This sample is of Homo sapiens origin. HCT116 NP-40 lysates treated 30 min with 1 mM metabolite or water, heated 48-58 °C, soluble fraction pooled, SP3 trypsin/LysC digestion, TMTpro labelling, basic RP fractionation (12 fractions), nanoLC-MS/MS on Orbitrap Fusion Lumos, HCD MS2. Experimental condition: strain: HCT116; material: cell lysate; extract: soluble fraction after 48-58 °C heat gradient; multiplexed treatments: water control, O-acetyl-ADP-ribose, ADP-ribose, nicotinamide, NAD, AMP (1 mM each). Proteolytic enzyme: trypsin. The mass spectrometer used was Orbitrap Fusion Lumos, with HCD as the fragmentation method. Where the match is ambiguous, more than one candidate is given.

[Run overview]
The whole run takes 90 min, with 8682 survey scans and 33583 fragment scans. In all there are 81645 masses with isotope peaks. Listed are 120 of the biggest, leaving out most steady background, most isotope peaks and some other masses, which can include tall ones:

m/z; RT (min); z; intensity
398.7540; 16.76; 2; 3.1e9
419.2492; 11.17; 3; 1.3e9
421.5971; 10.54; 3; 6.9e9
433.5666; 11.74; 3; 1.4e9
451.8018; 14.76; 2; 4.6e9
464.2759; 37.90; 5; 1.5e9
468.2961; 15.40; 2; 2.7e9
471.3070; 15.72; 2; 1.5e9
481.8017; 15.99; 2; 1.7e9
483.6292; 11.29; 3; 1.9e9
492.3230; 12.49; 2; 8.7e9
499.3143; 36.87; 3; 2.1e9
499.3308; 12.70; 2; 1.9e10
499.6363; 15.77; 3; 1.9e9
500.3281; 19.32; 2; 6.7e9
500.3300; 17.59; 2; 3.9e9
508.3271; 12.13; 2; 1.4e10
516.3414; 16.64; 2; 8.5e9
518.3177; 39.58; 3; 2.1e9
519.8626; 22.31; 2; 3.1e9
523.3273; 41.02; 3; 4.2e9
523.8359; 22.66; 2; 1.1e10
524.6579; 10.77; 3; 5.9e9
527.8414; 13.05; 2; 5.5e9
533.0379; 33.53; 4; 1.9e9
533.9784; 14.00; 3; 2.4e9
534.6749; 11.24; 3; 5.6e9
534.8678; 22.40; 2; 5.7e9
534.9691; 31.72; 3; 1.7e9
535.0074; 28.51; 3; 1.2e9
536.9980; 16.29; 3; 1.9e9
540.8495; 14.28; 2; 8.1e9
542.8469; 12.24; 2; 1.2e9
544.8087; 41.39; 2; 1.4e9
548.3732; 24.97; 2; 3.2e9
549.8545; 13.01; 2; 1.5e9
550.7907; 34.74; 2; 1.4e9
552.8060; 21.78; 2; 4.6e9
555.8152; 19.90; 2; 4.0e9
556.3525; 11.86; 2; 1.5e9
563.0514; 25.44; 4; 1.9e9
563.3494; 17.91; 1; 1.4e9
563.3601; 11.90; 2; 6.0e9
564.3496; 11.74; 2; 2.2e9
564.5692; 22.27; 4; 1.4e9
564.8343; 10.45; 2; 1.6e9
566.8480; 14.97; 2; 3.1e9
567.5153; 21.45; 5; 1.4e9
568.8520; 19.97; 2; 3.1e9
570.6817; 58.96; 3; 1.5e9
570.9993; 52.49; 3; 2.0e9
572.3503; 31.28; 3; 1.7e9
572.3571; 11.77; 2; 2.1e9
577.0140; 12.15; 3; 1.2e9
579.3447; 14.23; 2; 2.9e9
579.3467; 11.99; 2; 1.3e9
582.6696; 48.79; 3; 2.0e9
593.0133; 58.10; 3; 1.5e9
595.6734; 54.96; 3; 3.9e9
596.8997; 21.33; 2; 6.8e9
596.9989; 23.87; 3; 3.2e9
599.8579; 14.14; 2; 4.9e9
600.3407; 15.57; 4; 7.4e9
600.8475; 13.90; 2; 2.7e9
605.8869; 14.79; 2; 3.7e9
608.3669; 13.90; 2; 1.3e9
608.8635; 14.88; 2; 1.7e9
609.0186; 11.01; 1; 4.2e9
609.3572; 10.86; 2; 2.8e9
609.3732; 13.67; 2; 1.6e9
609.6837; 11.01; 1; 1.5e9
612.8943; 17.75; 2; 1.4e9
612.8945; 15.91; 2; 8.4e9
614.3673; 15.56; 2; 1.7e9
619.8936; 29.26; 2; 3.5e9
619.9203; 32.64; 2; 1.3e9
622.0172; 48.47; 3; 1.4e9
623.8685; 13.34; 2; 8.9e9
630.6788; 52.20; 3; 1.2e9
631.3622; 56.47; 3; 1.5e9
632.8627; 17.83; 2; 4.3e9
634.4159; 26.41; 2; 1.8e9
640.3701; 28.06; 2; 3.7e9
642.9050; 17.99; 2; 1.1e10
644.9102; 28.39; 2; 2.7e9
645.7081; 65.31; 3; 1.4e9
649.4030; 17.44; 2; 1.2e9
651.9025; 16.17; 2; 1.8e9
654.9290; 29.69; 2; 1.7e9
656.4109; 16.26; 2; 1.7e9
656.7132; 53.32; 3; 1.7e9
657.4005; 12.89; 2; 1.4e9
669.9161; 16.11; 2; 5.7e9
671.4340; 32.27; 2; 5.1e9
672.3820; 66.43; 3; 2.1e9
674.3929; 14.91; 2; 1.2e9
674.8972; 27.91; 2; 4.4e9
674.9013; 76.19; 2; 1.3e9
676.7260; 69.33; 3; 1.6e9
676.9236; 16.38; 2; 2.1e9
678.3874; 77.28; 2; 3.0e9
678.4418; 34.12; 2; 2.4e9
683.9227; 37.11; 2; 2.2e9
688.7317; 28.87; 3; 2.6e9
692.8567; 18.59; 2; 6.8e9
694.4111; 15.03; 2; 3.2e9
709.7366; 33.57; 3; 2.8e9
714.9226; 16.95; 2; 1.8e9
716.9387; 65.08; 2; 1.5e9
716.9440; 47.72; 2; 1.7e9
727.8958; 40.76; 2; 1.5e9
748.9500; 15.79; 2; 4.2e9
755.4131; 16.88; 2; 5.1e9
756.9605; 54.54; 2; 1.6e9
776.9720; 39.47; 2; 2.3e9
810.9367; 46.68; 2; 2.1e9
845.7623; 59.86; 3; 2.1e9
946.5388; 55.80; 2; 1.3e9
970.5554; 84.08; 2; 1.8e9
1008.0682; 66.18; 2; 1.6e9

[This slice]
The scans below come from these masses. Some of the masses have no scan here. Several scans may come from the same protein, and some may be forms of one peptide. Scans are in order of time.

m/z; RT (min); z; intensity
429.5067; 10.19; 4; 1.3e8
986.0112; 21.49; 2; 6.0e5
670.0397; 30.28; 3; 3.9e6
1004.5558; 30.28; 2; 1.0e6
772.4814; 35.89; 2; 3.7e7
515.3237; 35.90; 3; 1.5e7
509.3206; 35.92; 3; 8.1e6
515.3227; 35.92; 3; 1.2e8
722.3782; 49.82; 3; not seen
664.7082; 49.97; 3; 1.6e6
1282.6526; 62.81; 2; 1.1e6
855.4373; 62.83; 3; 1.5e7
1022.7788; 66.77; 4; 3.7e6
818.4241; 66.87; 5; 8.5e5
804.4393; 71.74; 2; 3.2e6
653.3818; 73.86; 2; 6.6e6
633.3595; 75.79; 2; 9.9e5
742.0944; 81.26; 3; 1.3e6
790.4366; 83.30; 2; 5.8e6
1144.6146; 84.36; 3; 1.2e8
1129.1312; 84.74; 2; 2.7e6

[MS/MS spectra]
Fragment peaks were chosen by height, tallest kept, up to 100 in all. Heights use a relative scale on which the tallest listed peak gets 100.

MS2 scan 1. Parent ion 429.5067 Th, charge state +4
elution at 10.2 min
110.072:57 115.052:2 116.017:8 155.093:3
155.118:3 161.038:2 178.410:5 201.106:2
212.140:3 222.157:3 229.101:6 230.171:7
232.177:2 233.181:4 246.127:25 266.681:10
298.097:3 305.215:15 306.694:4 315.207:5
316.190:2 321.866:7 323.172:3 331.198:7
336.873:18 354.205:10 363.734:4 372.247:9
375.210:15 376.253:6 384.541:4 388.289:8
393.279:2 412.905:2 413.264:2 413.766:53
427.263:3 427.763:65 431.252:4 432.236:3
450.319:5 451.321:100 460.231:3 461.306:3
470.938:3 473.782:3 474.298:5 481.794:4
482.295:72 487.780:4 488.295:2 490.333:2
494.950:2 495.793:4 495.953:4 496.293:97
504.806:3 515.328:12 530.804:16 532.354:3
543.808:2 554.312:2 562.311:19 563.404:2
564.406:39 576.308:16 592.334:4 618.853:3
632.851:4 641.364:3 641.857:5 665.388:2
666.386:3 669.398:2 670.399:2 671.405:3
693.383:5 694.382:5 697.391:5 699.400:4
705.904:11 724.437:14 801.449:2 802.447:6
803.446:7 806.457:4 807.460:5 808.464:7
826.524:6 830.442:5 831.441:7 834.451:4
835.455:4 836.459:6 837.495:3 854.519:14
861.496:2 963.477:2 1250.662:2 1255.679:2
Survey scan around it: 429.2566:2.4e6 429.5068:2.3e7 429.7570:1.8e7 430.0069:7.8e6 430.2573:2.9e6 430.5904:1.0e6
Fragment assignments: 451.32 y1 +K[+304.2071]; 564.41 y2 +L; 724.44 y3 +C[+57.0215]; 861.50 y4 +H; 431.25 y4²⁺; 543.81 y6²⁺ +PQ; 592.33 y7²⁺ +P; 376.25 b1 +[+304.2071]-A; 532.35 b2 +R; 266.68 b2²⁺; 315.21 b3²⁺ +P; 363.73 b4²⁺ +P; 854.52 b5 +Q; 427.76 b5²⁺; 496.29 b6²⁺ +H; 331.20 b6³⁺; 576.31 b7²⁺ +C[+57.0215]; 384.54 b7³⁺; 632.85 b8²⁺ +L; 354.21 y3-NH3²⁺; 515.33 b2-NH3; 306.69 b3-NH3²⁺; 837.50 b5-NH3; 487.78 b6-NH3²⁺; 826.52 a5; 298.10 internal HC[+57.0215]; 323.17 internal PPQ; 460.23 internal PPQH; 110.07 immonium H; 305.22 tag ion
Candidate sequences: {"[+304.2071]-ARPPQHC[+57.0215]LK[+304.2071]": "99%"}

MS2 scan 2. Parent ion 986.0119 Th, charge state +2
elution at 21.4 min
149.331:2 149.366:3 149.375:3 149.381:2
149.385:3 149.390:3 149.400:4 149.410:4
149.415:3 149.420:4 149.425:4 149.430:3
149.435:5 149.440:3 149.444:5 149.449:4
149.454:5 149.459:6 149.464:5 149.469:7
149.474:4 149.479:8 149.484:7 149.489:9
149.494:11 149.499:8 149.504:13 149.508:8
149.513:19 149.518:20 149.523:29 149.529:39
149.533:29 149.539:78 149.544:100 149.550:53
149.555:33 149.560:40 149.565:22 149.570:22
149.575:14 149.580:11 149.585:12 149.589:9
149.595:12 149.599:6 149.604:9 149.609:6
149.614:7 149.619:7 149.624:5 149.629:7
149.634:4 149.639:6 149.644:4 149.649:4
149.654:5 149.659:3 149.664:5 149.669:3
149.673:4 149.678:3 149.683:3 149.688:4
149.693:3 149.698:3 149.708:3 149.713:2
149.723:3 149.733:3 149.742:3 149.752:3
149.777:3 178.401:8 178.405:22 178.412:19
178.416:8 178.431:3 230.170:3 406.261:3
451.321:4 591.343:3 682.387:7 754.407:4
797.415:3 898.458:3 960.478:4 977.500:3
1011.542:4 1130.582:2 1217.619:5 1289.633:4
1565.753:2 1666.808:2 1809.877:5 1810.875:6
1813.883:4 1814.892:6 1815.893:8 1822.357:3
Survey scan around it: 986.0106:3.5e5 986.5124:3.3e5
Fragment assignments: 451.32 y1 +K[+304.2071]; 682.39 y3 +C[+57.0215]A; 797.42 y4 +D; 960.48 y5 +Y; 1130.58 y7 +GI; 1217.62 y8 +S; 1565.75 y11 +GQY; 406.26 b1 +[+304.2071]-T; 591.34 b3 +GQ; 754.41 b4 +Y; 898.46 b6 +SG; 1011.54 b7 +I; 1289.63 b9 +YD; 977.50 prec-NH3²⁺
Candidate sequences: {"[+304.2071]-TGQYSGIYDC[+57.0215]AK[+304.2071]": "90%"}

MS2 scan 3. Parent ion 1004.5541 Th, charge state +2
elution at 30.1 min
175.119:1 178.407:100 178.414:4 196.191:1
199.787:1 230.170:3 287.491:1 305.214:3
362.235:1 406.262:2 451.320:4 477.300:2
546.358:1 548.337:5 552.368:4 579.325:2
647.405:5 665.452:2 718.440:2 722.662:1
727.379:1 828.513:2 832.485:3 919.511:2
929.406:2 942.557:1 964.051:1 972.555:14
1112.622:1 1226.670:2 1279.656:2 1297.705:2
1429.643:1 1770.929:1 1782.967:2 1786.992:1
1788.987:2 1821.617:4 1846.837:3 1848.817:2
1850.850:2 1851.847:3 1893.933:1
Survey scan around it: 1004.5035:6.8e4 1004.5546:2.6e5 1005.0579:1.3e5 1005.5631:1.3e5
Fragment assignments: 451.32 y1 +K[+304.2071]; 552.37 y2 +T; 665.45 y3 +L; 828.51 y4 +Y; 942.56 y5 +N; 406.26 b1 +[+304.2071]-T; 477.30 b2 +A; 548.34 b3 +A; 647.41 b4 +V; 718.44 b5 +A; 832.49 b6 +N; 919.51 b7 +S; 1112.62 y7-CH4SO; 1226.67 y8-CH4SO; 1297.71 y9-CH4SO; 1279.66 b10-CH4SO; 972.56 prec-CH4SO²⁺; 305.21 tag ion
Candidate sequences: {"[+304.2071]-TAAVANSM[+15.9949]NYLTK[+304.2071]": "99%"}

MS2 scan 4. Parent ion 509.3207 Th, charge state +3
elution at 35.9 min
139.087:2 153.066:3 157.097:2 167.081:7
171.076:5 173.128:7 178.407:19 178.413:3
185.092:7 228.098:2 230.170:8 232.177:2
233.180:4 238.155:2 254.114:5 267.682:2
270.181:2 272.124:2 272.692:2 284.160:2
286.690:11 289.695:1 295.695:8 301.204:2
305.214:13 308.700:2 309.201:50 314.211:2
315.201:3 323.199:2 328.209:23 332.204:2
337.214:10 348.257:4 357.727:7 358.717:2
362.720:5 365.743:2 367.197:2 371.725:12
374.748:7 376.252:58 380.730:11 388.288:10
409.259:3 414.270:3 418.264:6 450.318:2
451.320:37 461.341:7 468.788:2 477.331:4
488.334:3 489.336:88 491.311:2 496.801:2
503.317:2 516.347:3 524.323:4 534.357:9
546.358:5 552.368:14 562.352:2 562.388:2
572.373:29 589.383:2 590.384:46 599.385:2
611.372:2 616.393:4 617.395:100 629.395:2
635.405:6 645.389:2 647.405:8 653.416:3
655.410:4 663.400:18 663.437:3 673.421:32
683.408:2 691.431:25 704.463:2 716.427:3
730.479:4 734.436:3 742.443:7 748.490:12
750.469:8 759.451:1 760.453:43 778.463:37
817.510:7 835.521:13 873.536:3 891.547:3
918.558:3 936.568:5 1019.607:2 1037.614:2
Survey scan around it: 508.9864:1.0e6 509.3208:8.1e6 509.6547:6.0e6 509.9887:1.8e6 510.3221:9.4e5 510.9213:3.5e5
Fragment assignments: 451.32 y1 +K[+304.2071]; 534.36 y2 +T[-18.0106]; 267.68 y2²⁺; 635.41 y3 +T; 748.49 y4 +L; 374.75 y4²⁺; 835.52 y5 +S; 418.26 y5²⁺; 936.57 y6 +T; 468.79 y6²⁺; 1037.61 y7 +T; 376.25 b1 +[+304.2071]-A; 489.34 b2 +I; 590.38 b3 +T; 691.43 b4 +T; 778.46 b5 +S; 891.55 b6 +L; 516.35 y2-H2O; 617.40 y3-H2O; 309.20 y3-H2O²⁺; 730.48 y4-H2O; 365.74 y4-H2O²⁺; 817.51 y5-H2O; 409.26 y5-H2O²⁺; 918.56 y6-H2O; 1019.61 y7-H2O; 572.37 b3-H2O; 673.42 b4-H2O; 760.45 b5-H2O; 873.54 b6-H2O; 348.26 a1; 461.34 a2; 562.39 a3; 663.44 a4; 750.47 a5; 503.32 prec-H2O³⁺; 157.10 internal TT[-18.0106]-CO; 167.08 internal TT[-18.0106]-H2O; 185.09 internal TT[-18.0106]; 305.21 tag ion
Candidate sequences: {"[+304.2071]-AITTSLTT[-18.0106]K[+304.2071]": "65%", "[+304.2071]-AITTSLT[-18.0106]TK[+304.2071]": "25%"}
The doubt is over which residue is modified.

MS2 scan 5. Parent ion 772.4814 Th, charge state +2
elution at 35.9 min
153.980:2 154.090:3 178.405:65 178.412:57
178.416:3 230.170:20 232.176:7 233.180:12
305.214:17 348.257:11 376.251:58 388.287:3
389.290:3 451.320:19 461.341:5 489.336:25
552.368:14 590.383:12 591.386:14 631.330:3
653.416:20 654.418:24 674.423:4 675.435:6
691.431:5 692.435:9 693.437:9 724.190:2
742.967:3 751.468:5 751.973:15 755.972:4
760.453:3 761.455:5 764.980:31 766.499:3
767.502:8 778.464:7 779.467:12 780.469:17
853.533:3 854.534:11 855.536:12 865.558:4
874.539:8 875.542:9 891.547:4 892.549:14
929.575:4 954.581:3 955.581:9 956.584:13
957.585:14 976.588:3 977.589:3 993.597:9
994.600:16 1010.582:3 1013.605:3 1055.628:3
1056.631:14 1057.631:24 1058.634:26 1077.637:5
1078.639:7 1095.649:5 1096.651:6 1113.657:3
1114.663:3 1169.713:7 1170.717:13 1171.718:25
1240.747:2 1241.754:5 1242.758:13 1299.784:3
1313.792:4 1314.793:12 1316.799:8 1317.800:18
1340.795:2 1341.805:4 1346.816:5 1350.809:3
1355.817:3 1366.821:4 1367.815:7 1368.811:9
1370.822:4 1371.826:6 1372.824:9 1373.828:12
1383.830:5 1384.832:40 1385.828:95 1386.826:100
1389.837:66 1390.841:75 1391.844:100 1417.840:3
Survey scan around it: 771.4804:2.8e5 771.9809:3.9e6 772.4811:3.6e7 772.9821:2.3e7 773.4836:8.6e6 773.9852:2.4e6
Fragment assignments: 451.32 y1 +K[+304.2071]; 552.37 y2 +T; 653.42 y3 +T; 766.50 y4 +L; 853.53 y5 +S; 954.58 y6 +T; 1055.63 y7 +T; 376.25 b1 +[+304.2071]-A; 489.34 b2 +I; 590.38 b3 +T; 691.43 b4 +T; 778.46 b5 +S; 891.55 b6 +L; 760.45 b5-H2O; 348.26 a1; 461.34 a2; 305.21 tag ion
Candidate sequences: {"[+304.2071]-AITTSLTTK[+304.2071]": "90%"}

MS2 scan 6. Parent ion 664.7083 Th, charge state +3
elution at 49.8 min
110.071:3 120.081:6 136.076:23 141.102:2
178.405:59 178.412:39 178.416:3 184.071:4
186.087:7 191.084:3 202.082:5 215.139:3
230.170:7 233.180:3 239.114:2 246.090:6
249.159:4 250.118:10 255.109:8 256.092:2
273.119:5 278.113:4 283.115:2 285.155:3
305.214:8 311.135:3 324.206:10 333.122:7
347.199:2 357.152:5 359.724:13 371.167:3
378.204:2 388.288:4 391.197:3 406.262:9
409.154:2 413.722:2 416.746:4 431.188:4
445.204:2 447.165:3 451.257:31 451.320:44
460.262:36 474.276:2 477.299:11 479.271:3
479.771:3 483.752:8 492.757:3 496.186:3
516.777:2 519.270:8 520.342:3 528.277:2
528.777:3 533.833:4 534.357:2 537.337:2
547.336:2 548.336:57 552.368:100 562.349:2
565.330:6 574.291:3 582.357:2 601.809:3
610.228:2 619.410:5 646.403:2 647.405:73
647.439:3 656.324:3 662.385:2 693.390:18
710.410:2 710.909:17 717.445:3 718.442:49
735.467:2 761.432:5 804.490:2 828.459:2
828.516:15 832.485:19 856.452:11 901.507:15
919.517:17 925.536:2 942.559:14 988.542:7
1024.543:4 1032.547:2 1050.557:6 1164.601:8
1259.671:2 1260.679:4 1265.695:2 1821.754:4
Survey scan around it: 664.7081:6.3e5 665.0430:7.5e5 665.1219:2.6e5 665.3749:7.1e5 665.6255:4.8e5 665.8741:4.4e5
Compared with scan 3, the neutral mass is about 15.99 Da lighter. Shared peaks include scan 3's b4, b5, b6, b7, y1, y2, y4 and y5.
Fragment assignments: 451.32 y1 +K[+304.2071]; 552.37 y2 +T; 828.52 y4 +YL; 942.56 y5 +N; 406.26 b1 +[+304.2071]-T; 477.30 b2 +A; 548.34 b3 +A; 647.41 b4 +V; 718.44 b5 +A; 832.49 b6 +N; 919.52 b7 +S; 1050.56 b8 +M; 1164.60 b9 +N; 534.36 y2-H2O; 647.44 y3-H2O; 925.54 y5-NH3; 901.51 b7-H2O; 1032.55 b8-H2O; 520.34 a3; 619.41 a4; 804.49 a6; 184.07 internal NS-H2O; 186.09 internal AN; 202.08 internal NS; 215.14 internal LT; 246.09 internal MN; 250.12 internal NY-CO; 255.11 internal ANS-H2O; 273.12 internal ANS; 278.11 internal NY; 285.16 internal VAN; 333.12 internal NSM; 378.20 internal YLT; 391.20 internal NYL; 409.15 internal MNY; 447.17 internal NSMN; 496.19 internal SMNY; 136.08 immonium Y; 305.21 tag ion
Candidate sequences: {"[+304.2071]-TAAVANSMNYLTK[+304.2071]": "99%"}

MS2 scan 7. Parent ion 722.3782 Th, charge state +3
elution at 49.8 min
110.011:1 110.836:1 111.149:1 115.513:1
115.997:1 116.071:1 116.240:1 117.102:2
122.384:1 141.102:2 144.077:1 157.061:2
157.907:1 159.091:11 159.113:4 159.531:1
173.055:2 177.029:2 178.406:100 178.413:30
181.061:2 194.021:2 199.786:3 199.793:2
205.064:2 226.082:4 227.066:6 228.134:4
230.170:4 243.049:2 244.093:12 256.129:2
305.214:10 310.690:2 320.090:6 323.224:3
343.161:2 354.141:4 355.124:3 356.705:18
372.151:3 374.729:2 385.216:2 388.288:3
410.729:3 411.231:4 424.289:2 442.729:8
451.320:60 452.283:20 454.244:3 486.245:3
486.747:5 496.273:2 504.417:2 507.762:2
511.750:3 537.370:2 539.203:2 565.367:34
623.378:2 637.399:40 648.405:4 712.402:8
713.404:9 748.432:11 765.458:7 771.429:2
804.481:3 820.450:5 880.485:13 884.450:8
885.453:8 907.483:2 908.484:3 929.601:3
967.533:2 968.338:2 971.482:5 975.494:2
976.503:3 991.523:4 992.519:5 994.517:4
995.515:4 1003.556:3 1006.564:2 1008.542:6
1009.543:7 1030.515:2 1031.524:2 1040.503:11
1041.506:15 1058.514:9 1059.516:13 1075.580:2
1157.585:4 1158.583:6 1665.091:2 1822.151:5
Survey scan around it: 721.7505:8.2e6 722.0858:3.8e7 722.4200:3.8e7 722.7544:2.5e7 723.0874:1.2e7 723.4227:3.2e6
Fragment assignments: 451.32 y1 +K[+304.2071]; 637.40 y2 +W; 765.46 y3 +Q; 880.49 y4 +D; 1008.54 y5 +Q; 452.28 b1 +[+304.2071]-F; 565.37 b2 +I; 712.40 b3 +M[+15.9949]; 884.45 b5 +GD; 971.48 b6 +S; 1058.51 b7 +S; 1157.59 b8 +V; 310.69 y2-NH3²⁺; 748.43 y3-NH3; 991.52 y5-NH3; 648.41 b3-CH4SO; 820.45 b5-CH4SO; 907.48 b6-CH4SO; 994.52 b7-CH4SO; 1040.50 b7-H2O; 424.29 a1; 537.37 a2; 1030.52 a7; 320.09 internal M[+15.9949]GD; 343.16 internal VQD; 372.15 internal QDQ; 159.09 immonium W; 305.21 tag ion; 885.45 b5 iso1; 992.52 y5-NH3 iso1; 995.52 b7-CH4SO iso1; 1009.54 y5 iso1; 1031.52 a7 iso1; 1041.51 b7-H2O iso1
Candidate sequences: {"[+304.2071]-FIM[+15.9949]GDSSVQDQWK[+304.2071]": "99%"}

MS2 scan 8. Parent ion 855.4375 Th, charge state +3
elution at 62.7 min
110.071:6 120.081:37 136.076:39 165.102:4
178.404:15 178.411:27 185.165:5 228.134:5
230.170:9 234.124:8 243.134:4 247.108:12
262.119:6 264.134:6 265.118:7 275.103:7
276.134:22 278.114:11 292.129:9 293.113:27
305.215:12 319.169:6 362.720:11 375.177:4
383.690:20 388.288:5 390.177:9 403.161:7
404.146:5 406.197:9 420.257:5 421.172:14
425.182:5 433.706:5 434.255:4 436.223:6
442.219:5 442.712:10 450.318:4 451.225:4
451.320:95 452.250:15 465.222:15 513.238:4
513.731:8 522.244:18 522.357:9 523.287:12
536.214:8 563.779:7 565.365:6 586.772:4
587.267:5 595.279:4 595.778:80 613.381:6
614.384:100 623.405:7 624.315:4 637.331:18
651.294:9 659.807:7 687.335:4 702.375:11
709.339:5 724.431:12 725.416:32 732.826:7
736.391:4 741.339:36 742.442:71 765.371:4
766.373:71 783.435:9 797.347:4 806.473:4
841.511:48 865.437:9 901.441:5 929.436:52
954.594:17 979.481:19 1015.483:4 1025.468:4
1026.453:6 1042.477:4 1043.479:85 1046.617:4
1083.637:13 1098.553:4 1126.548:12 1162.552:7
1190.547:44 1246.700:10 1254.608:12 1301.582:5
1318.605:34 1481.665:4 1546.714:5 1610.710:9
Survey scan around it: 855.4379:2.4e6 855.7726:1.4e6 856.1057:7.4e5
Fragment assignments: 451.32 y1 +K[+304.2071]; 614.38 y2 +Y; 742.44 y3 +Q; 841.51 y4 +V; 954.59 y5 +L; 1083.64 y6 +E; 1246.70 y7 +Y; 452.25 b1 +[+304.2071]-M[+15.9949]; 523.29 b2 +A; 637.33 b3 +N; 766.37 b4 +E; 929.44 b5 +Y; 1043.48 b6 +N; 1190.55 b7 +F; 1318.61 b8 +Q; 1481.67 b9 +Y; 1610.71 b10 +E; 724.43 y3-H2O; 725.42 y3-NH3; 702.38 b4-CH4SO; 865.44 b5-CH4SO; 979.48 b6-CH4SO; 1025.47 b6-H2O; 1026.45 b6-NH3; 1126.55 b7-CH4SO; 1254.61 b8-CH4SO; 1301.58 b8-NH3; 1546.71 b10-CH4SO; 901.44 a5; 1015.48 a6; 1162.55 a7; 228.13 internal VQ; 234.12 internal NF-CO; 243.13 internal EL; 262.12 internal NF; 264.13 internal QY-CO; 265.12 internal EY-CO; 275.10 internal EY-H2O; 276.13 internal FQ; 278.11 internal YN; 292.13 internal QY; 293.11 internal EY; 390.18 internal NFQ; 403.16 internal QYE-H2O; 406.20 internal YEL; 421.17 internal QYE; 425.18 internal YNF; 120.08 immonium F; 136.08 immonium Y; 305.22 tag ion
Candidate sequences: {"[+304.2071]-M[+15.9949]ANEYNFQYELVQYK[+304.2071]": "99%"}

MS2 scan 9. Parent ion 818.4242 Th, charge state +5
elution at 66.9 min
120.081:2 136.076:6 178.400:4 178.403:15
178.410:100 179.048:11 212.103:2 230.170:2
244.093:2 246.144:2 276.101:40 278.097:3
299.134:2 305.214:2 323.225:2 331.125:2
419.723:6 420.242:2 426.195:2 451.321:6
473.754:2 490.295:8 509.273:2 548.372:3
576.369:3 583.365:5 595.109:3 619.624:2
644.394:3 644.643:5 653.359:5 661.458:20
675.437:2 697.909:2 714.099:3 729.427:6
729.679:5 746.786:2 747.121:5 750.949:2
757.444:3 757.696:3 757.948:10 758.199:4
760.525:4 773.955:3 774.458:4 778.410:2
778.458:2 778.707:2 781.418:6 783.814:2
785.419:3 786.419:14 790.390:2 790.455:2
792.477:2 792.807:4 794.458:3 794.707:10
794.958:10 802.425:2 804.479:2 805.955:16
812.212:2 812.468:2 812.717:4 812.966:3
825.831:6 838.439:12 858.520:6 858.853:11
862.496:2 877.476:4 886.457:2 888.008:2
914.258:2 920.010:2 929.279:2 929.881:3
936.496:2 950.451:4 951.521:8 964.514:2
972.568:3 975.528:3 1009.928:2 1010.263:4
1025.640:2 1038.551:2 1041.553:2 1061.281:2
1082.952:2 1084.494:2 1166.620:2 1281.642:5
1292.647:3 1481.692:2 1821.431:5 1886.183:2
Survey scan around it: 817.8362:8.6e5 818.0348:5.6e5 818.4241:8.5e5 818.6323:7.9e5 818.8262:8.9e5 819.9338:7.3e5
Fragment assignments: 451.32 y1 +K[+304.2071]; 661.46 y3 +PI; 760.53 y4 +V; 1025.64 y6 +HQ; 805.96 y11²⁺; 862.50 y12²⁺ +L; 920.01 y13²⁺ +D; 1041.55 y15²⁺ +DQ; 936.50 y22³⁺; 490.30 b2 +[+304.2071]-GQ; 653.36 b3 +Y; 781.42 b4 +Q; 838.44 b5 +G; 951.52 b6 +L; 1038.55 b7 +S; 1166.62 b8 +Q; 1281.64 b9 +D; 773.96 y11-CH4SO²⁺; 888.01 y13-CH4SO²⁺; 975.53 y14-NH3²⁺; 299.13 internal PNS; 331.13 internal SQD; 136.08 immonium Y; 305.21 tag ion; 774.46 y11-CH4SO²⁺ iso1
Candidate sequences: {"[+304.2071]-GQYQGLSQDPNSLSNLDQDLPNNM[+15.9949]IHQVPIK[+304.2071]": "99%"}

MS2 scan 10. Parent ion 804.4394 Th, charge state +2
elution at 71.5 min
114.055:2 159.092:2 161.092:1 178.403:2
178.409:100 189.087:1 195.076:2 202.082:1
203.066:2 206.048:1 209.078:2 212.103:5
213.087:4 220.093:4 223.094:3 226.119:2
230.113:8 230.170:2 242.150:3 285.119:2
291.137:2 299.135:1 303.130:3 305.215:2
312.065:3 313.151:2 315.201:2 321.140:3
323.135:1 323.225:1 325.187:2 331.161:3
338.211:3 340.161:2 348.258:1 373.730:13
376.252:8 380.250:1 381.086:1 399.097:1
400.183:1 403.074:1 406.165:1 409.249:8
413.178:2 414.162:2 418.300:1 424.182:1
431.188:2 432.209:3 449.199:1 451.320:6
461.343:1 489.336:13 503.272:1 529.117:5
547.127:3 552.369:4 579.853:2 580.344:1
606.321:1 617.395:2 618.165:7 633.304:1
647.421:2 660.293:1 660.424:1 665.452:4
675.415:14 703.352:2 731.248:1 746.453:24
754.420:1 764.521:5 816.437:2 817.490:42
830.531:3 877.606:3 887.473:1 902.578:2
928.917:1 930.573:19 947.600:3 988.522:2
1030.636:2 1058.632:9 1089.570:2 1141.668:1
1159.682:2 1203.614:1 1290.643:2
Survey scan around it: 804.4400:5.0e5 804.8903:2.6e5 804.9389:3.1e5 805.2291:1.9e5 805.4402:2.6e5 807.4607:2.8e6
Fragment assignments: 220.09 y2 +SN; 321.14 y3 +T; 449.20 y4 +Q; 376.25 b1 +[+304.2071]-A; 489.34 b2 +I; 675.42 b3 +W; 746.45 b4 +A; 817.49 b5 +A; 930.57 b6 +L; 1058.63 b7 +Q; 1159.68 b8 +T; 202.08 y2-H2O; 203.07 y2-NH3; 303.13 y3-H2O; 431.19 y4-H2O; 660.29 y6-H2O; 1141.67 b8-H2O; 348.26 a1; 461.34 a2; 647.42 a3; 902.58 a6; 1030.64 a7; 313.15 internal TQT-H2O; 331.16 internal TQT; 159.09 immonium W; 305.22 tag ion
Candidate sequences: {"[+304.2071]-AIWAALQTQTSN": "99%"}

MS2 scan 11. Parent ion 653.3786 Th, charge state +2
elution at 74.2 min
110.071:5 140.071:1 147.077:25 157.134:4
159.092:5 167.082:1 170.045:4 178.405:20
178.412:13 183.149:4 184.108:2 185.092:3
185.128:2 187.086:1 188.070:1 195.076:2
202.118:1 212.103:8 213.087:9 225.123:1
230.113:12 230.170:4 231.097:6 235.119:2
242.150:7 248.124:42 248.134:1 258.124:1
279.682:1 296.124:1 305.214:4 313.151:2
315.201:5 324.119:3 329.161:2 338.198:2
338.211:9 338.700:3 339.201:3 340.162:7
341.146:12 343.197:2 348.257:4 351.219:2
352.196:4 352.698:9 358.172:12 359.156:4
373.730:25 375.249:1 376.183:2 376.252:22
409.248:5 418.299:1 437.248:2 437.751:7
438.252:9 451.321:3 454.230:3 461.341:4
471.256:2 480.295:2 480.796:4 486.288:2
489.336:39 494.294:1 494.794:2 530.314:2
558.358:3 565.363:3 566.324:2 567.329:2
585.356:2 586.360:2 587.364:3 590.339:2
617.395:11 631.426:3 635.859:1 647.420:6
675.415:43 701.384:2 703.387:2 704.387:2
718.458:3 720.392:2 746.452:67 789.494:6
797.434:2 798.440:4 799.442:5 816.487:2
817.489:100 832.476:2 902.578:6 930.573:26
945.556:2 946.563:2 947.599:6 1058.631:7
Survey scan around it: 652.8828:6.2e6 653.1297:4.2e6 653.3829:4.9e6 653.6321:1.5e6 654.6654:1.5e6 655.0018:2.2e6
Compared with scan 10, the neutral mass is about 302.12 Da lighter. Recurring here: that scan's b1, b2, b3, b4, b5, b6 and b7. Moved by the same mass: that scan's y4 to 147.08 (y1 here).
Fragment assignments: 147.08 y1 +Q; 248.12 y2 +T; 376.18 y3 +Q; 376.25 b1 +[+304.2071]-A; 489.34 b2 +I; 675.42 b3 +W; 746.45 b4 +A; 817.49 b5 +A; 930.57 b6 +L; 1058.63 b7 +Q; 230.11 y2-H2O; 231.10 y2-NH3; 358.17 y3-H2O; 359.16 y3-NH3; 471.26 y4-H2O; 348.26 a1; 461.34 a2; 647.42 a3; 718.46 a4; 789.49 a5; 902.58 a6; 157.13 internal AL-CO; 185.13 internal AL; 242.15 internal LQ; 258.12 internal WA; 329.16 internal WAA; 343.20 internal LQT; 159.09 immonium W; 305.21 tag ion
Candidate sequences: {"[+304.2071]-AIWAALQTQ": "99%"}

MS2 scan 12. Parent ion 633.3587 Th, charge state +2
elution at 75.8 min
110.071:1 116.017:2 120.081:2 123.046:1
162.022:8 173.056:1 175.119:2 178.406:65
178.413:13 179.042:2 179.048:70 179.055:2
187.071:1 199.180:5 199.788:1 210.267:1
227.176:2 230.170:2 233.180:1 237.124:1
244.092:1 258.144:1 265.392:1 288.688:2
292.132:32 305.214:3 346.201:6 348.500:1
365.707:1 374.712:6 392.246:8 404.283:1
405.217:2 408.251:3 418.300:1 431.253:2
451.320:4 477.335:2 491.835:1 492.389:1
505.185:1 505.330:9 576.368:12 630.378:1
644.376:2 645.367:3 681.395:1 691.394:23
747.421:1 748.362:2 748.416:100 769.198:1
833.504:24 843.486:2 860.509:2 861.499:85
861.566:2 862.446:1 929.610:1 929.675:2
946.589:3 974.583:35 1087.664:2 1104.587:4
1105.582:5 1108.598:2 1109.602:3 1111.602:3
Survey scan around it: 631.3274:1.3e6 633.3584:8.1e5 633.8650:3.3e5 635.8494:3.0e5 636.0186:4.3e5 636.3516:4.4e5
Fragment assignments: 179.05 y1 +C[+57.0215]; 292.13 y2 +L; 405.22 y3 +L; 392.25 b1 +[+304.2071]-S; 505.33 b2 +L; 576.37 b3 +A; 691.39 b4 +D; 748.42 b5 +G; 861.50 b6 +I; 974.58 b7 +L; 1087.66 b8 +L; 843.49 b6-H2O; 477.34 a2; 833.50 a6; 946.59 a7; 173.06 internal DG; 187.07 internal AD; 199.18 internal IL-CO; 227.18 internal IL; 244.09 internal ADG; 305.21 tag ion
Candidate sequences: {"[+304.2071]-SLADGILLC[+57.0215]": "99%"}

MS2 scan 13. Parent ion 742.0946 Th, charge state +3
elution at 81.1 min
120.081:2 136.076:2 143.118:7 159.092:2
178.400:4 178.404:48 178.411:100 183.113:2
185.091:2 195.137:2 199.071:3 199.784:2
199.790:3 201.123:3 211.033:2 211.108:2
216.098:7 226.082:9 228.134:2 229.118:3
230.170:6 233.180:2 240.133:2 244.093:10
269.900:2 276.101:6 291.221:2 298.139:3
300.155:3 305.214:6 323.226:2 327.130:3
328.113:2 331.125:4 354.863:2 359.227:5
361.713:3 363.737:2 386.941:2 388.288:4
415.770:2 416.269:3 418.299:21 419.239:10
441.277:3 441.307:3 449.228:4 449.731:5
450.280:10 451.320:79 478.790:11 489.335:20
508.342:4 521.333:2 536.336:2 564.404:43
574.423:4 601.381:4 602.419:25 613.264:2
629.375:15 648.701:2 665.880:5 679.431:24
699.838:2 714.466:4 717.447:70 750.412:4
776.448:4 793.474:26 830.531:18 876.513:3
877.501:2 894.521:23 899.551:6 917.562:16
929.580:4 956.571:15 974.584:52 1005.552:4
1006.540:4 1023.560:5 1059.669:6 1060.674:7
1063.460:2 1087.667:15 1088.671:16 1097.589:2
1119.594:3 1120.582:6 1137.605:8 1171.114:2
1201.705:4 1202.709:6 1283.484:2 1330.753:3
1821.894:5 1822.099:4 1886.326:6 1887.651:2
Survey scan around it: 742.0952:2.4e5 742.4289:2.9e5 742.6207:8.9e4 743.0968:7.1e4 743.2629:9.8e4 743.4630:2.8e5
Fragment assignments: 451.32 y1 +K[+304.2071]; 564.40 y2 +L; 679.43 y3 +D; 793.47 y4 +N; 894.52 y5 +T; 1023.56 y6 +E; 1137.61 y7 +N; 418.30 b1 +[+304.2071]-I; 489.34 b2 +A; 602.42 b3 +I; 717.45 b4 +D; 830.53 b5 +L; 917.56 b6 +S; 974.58 b7 +G; 1087.67 b8 +I; 1201.71 b9 +N; 1330.75 b10 +E; 776.45 y4-NH3; 876.51 y5-H2O; 877.50 y5-NH3; 1005.55 y6-H2O; 1006.54 y6-NH3; 1119.59 y7-H2O; 1120.58 y7-NH3; 899.55 b6-H2O; 956.57 b7-H2O; 574.42 a3; 1059.67 a8; 183.11 internal LS-H2O; 201.12 internal LS; 216.10 internal TN; 226.08 internal NE-H2O; 228.13 internal IN; 229.12 internal ID; 244.09 internal NE; 300.16 internal AID; 331.13 internal TND; 305.21 tag ion; 1060.67 a8 iso1; 1088.67 b8 iso1
Candidate sequences: {"[+304.2071]-IAIDLSGINETNDLK[+304.2071]": "99%"}

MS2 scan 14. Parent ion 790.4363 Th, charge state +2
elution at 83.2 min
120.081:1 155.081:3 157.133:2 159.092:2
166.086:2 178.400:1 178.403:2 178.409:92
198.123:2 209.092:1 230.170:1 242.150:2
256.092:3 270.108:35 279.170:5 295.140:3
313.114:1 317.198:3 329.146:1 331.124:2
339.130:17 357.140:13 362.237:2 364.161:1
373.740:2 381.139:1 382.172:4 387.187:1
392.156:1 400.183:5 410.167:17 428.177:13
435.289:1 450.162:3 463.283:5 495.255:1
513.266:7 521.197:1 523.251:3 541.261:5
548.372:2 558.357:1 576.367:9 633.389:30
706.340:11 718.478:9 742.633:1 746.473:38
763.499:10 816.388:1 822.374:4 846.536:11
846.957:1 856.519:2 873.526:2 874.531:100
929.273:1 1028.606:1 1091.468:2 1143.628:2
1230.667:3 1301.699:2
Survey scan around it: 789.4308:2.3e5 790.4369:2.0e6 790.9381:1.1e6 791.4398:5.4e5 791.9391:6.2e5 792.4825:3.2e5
Fragment assignments: 166.09 y1 +F; 279.17 y2 +L; 706.34 y7; 362.24 b1 +[+304.2071]-G; 463.28 b2 +T; 576.37 b3 +L; 633.39 b4 +G; 746.47 b5 +L; 874.53 b6 +Q; 1028.61 b8 +PG; 1143.63 b9 +D; 1230.67 b10 +S; 1301.70 b11 +A; 816.39 y8-H2O; 558.36 b3-H2O; 856.52 b6-H2O; 435.29 a2; 548.37 a3; 718.48 a5; 846.54 a6; 155.08 internal PG; 242.15 internal LQ; 270.11 internal PGD; 331.12 internal GDSA; 357.14 internal PGDS; 387.19 internal DSAL; 428.18 internal PGDSA; 541.26 internal PGDSAL; 120.08 immonium F
Candidate sequences: {"[+304.2071]-GTLGLQPGDSALF": "99%"}

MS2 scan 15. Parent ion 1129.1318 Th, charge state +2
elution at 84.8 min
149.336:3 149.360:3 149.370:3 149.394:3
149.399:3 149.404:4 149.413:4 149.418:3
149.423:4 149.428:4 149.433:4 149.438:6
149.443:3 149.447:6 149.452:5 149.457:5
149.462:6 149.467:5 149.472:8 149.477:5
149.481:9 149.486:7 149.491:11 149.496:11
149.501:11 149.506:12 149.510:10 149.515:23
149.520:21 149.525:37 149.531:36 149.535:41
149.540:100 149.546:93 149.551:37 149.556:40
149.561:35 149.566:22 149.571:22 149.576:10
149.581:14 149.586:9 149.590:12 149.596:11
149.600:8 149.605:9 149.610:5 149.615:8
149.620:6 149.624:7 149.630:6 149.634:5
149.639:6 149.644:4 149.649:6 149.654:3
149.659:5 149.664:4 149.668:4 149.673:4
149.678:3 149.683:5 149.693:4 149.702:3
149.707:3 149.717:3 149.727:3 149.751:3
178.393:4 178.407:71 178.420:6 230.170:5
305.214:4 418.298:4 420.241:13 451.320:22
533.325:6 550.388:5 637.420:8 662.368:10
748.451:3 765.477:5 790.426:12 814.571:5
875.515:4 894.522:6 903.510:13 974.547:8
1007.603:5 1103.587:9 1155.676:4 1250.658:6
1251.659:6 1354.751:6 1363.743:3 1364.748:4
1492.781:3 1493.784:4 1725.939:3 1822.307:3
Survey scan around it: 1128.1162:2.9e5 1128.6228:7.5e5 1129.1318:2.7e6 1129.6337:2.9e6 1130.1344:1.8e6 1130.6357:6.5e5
Fragment assignments: 451.32 y1 +K[+304.2071]; 550.39 y2 +V; 637.42 y3 +S; 765.48 y4 +Q; 894.52 y5 +E; 1007.60 y6 +L; 1354.75 y9 +AEF; 420.24 b1 +[+304.2071]-D; 533.33 b2 +I; 662.37 b3 +E; 790.43 b4 +Q; 903.51 b5 +I; 974.55 b6 +A; 1103.59 b7 +E; 1250.66 b8 +F; 1363.74 b9 +L; 1492.78 b10 +E; 748.45 y4-NH3; 875.52 a5; 305.21 tag ion; 1251.66 b8 iso1; 1364.75 b9 iso1; 1493.78 b10 iso1
Candidate sequences: {"[+304.2071]-DIEQIAEFLEQSVK[+304.2071]": "90%"}

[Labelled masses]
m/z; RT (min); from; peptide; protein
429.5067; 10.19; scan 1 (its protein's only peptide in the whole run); [+304.2071]-ARPPQHC[+57.0215]LK[+304.2071]; PLPP2 (rests on one peptide)
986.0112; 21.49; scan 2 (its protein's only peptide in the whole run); [+304.2071]-TGQYSGIYDC[+57.0215]AK[+304.2071]; SLC25A24 (rests on one peptide)
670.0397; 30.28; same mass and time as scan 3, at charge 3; [+304.2071]-TAAVANSM[+15.9949]NYLTK[+304.2071]; UGGT1
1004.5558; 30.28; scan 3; [+304.2071]-TAAVANSM[+15.9949]NYLTK[+304.2071]; UGGT1
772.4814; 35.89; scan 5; [+304.2071]-AITTSLTTK[+304.2071]; UGGT1
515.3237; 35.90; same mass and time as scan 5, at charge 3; [+304.2071]-AITTSLTTK[+304.2071]; UGGT1
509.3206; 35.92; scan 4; [+304.2071]-AITTSLTT[-18.0106]K[+304.2071] (site uncertain); UGGT1
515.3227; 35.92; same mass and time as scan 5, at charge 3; [+304.2071]-AITTSLTTK[+304.2071]; UGGT1
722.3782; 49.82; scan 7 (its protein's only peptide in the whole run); [+304.2071]-FIM[+15.9949]GDSSVQDQWK[+304.2071]; PTPN1 (rests on one peptide)
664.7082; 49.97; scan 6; [+304.2071]-TAAVANSMNYLTK[+304.2071]; UGGT1
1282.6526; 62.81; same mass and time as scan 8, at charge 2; [+304.2071]-M[+15.9949]ANEYNFQYELVQYK[+304.2071]; UGGT1
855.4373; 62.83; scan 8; [+304.2071]-M[+15.9949]ANEYNFQYELVQYK[+304.2071]; UGGT1
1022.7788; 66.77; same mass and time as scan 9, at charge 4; [+304.2071]-GQYQGLSQDPNSLSNLDQDLPNNM[+15.9949]IHQVPIK[+304.2071]; UGGT1
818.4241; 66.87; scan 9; [+304.2071]-GQYQGLSQDPNSLSNLDQDLPNNM[+15.9949]IHQVPIK[+304.2071]; UGGT1
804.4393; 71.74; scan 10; [+304.2071]-AIWAALQTQTSN; UGGT1
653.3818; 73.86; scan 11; [+304.2071]-AIWAALQTQ; UGGT1
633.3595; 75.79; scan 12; [+304.2071]-SLADGILLC[+57.0215]; PLS1
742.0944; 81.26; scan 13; [+304.2071]-IAIDLSGINETNDLK[+304.2071]; PLS1
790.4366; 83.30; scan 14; [+304.2071]-GTLGLQPGDSALF; UGGT1
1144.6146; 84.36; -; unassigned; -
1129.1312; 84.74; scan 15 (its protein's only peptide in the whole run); [+304.2071]-DIEQIAEFLEQSVK[+304.2071]; LIG1 (rests on one peptide)

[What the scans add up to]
- Scans 3, 4, 5, 6, 8, 9, 10, 11 and 14: 7 peptides of UDP-glucose:glycoprotein glucosyltransferase 1 (UGGT1, Q9NYU2). These scans cover residues 46-54, 382-394, 732-744, 813-824, 1306-1320 and 1436-1466 of its 1555 residues.
- Scans 12 and 13: 2 peptides of Plastin-1 (PLS1, Q14651). These scans cover residues 158-166 and 319-333 of its 629 residues.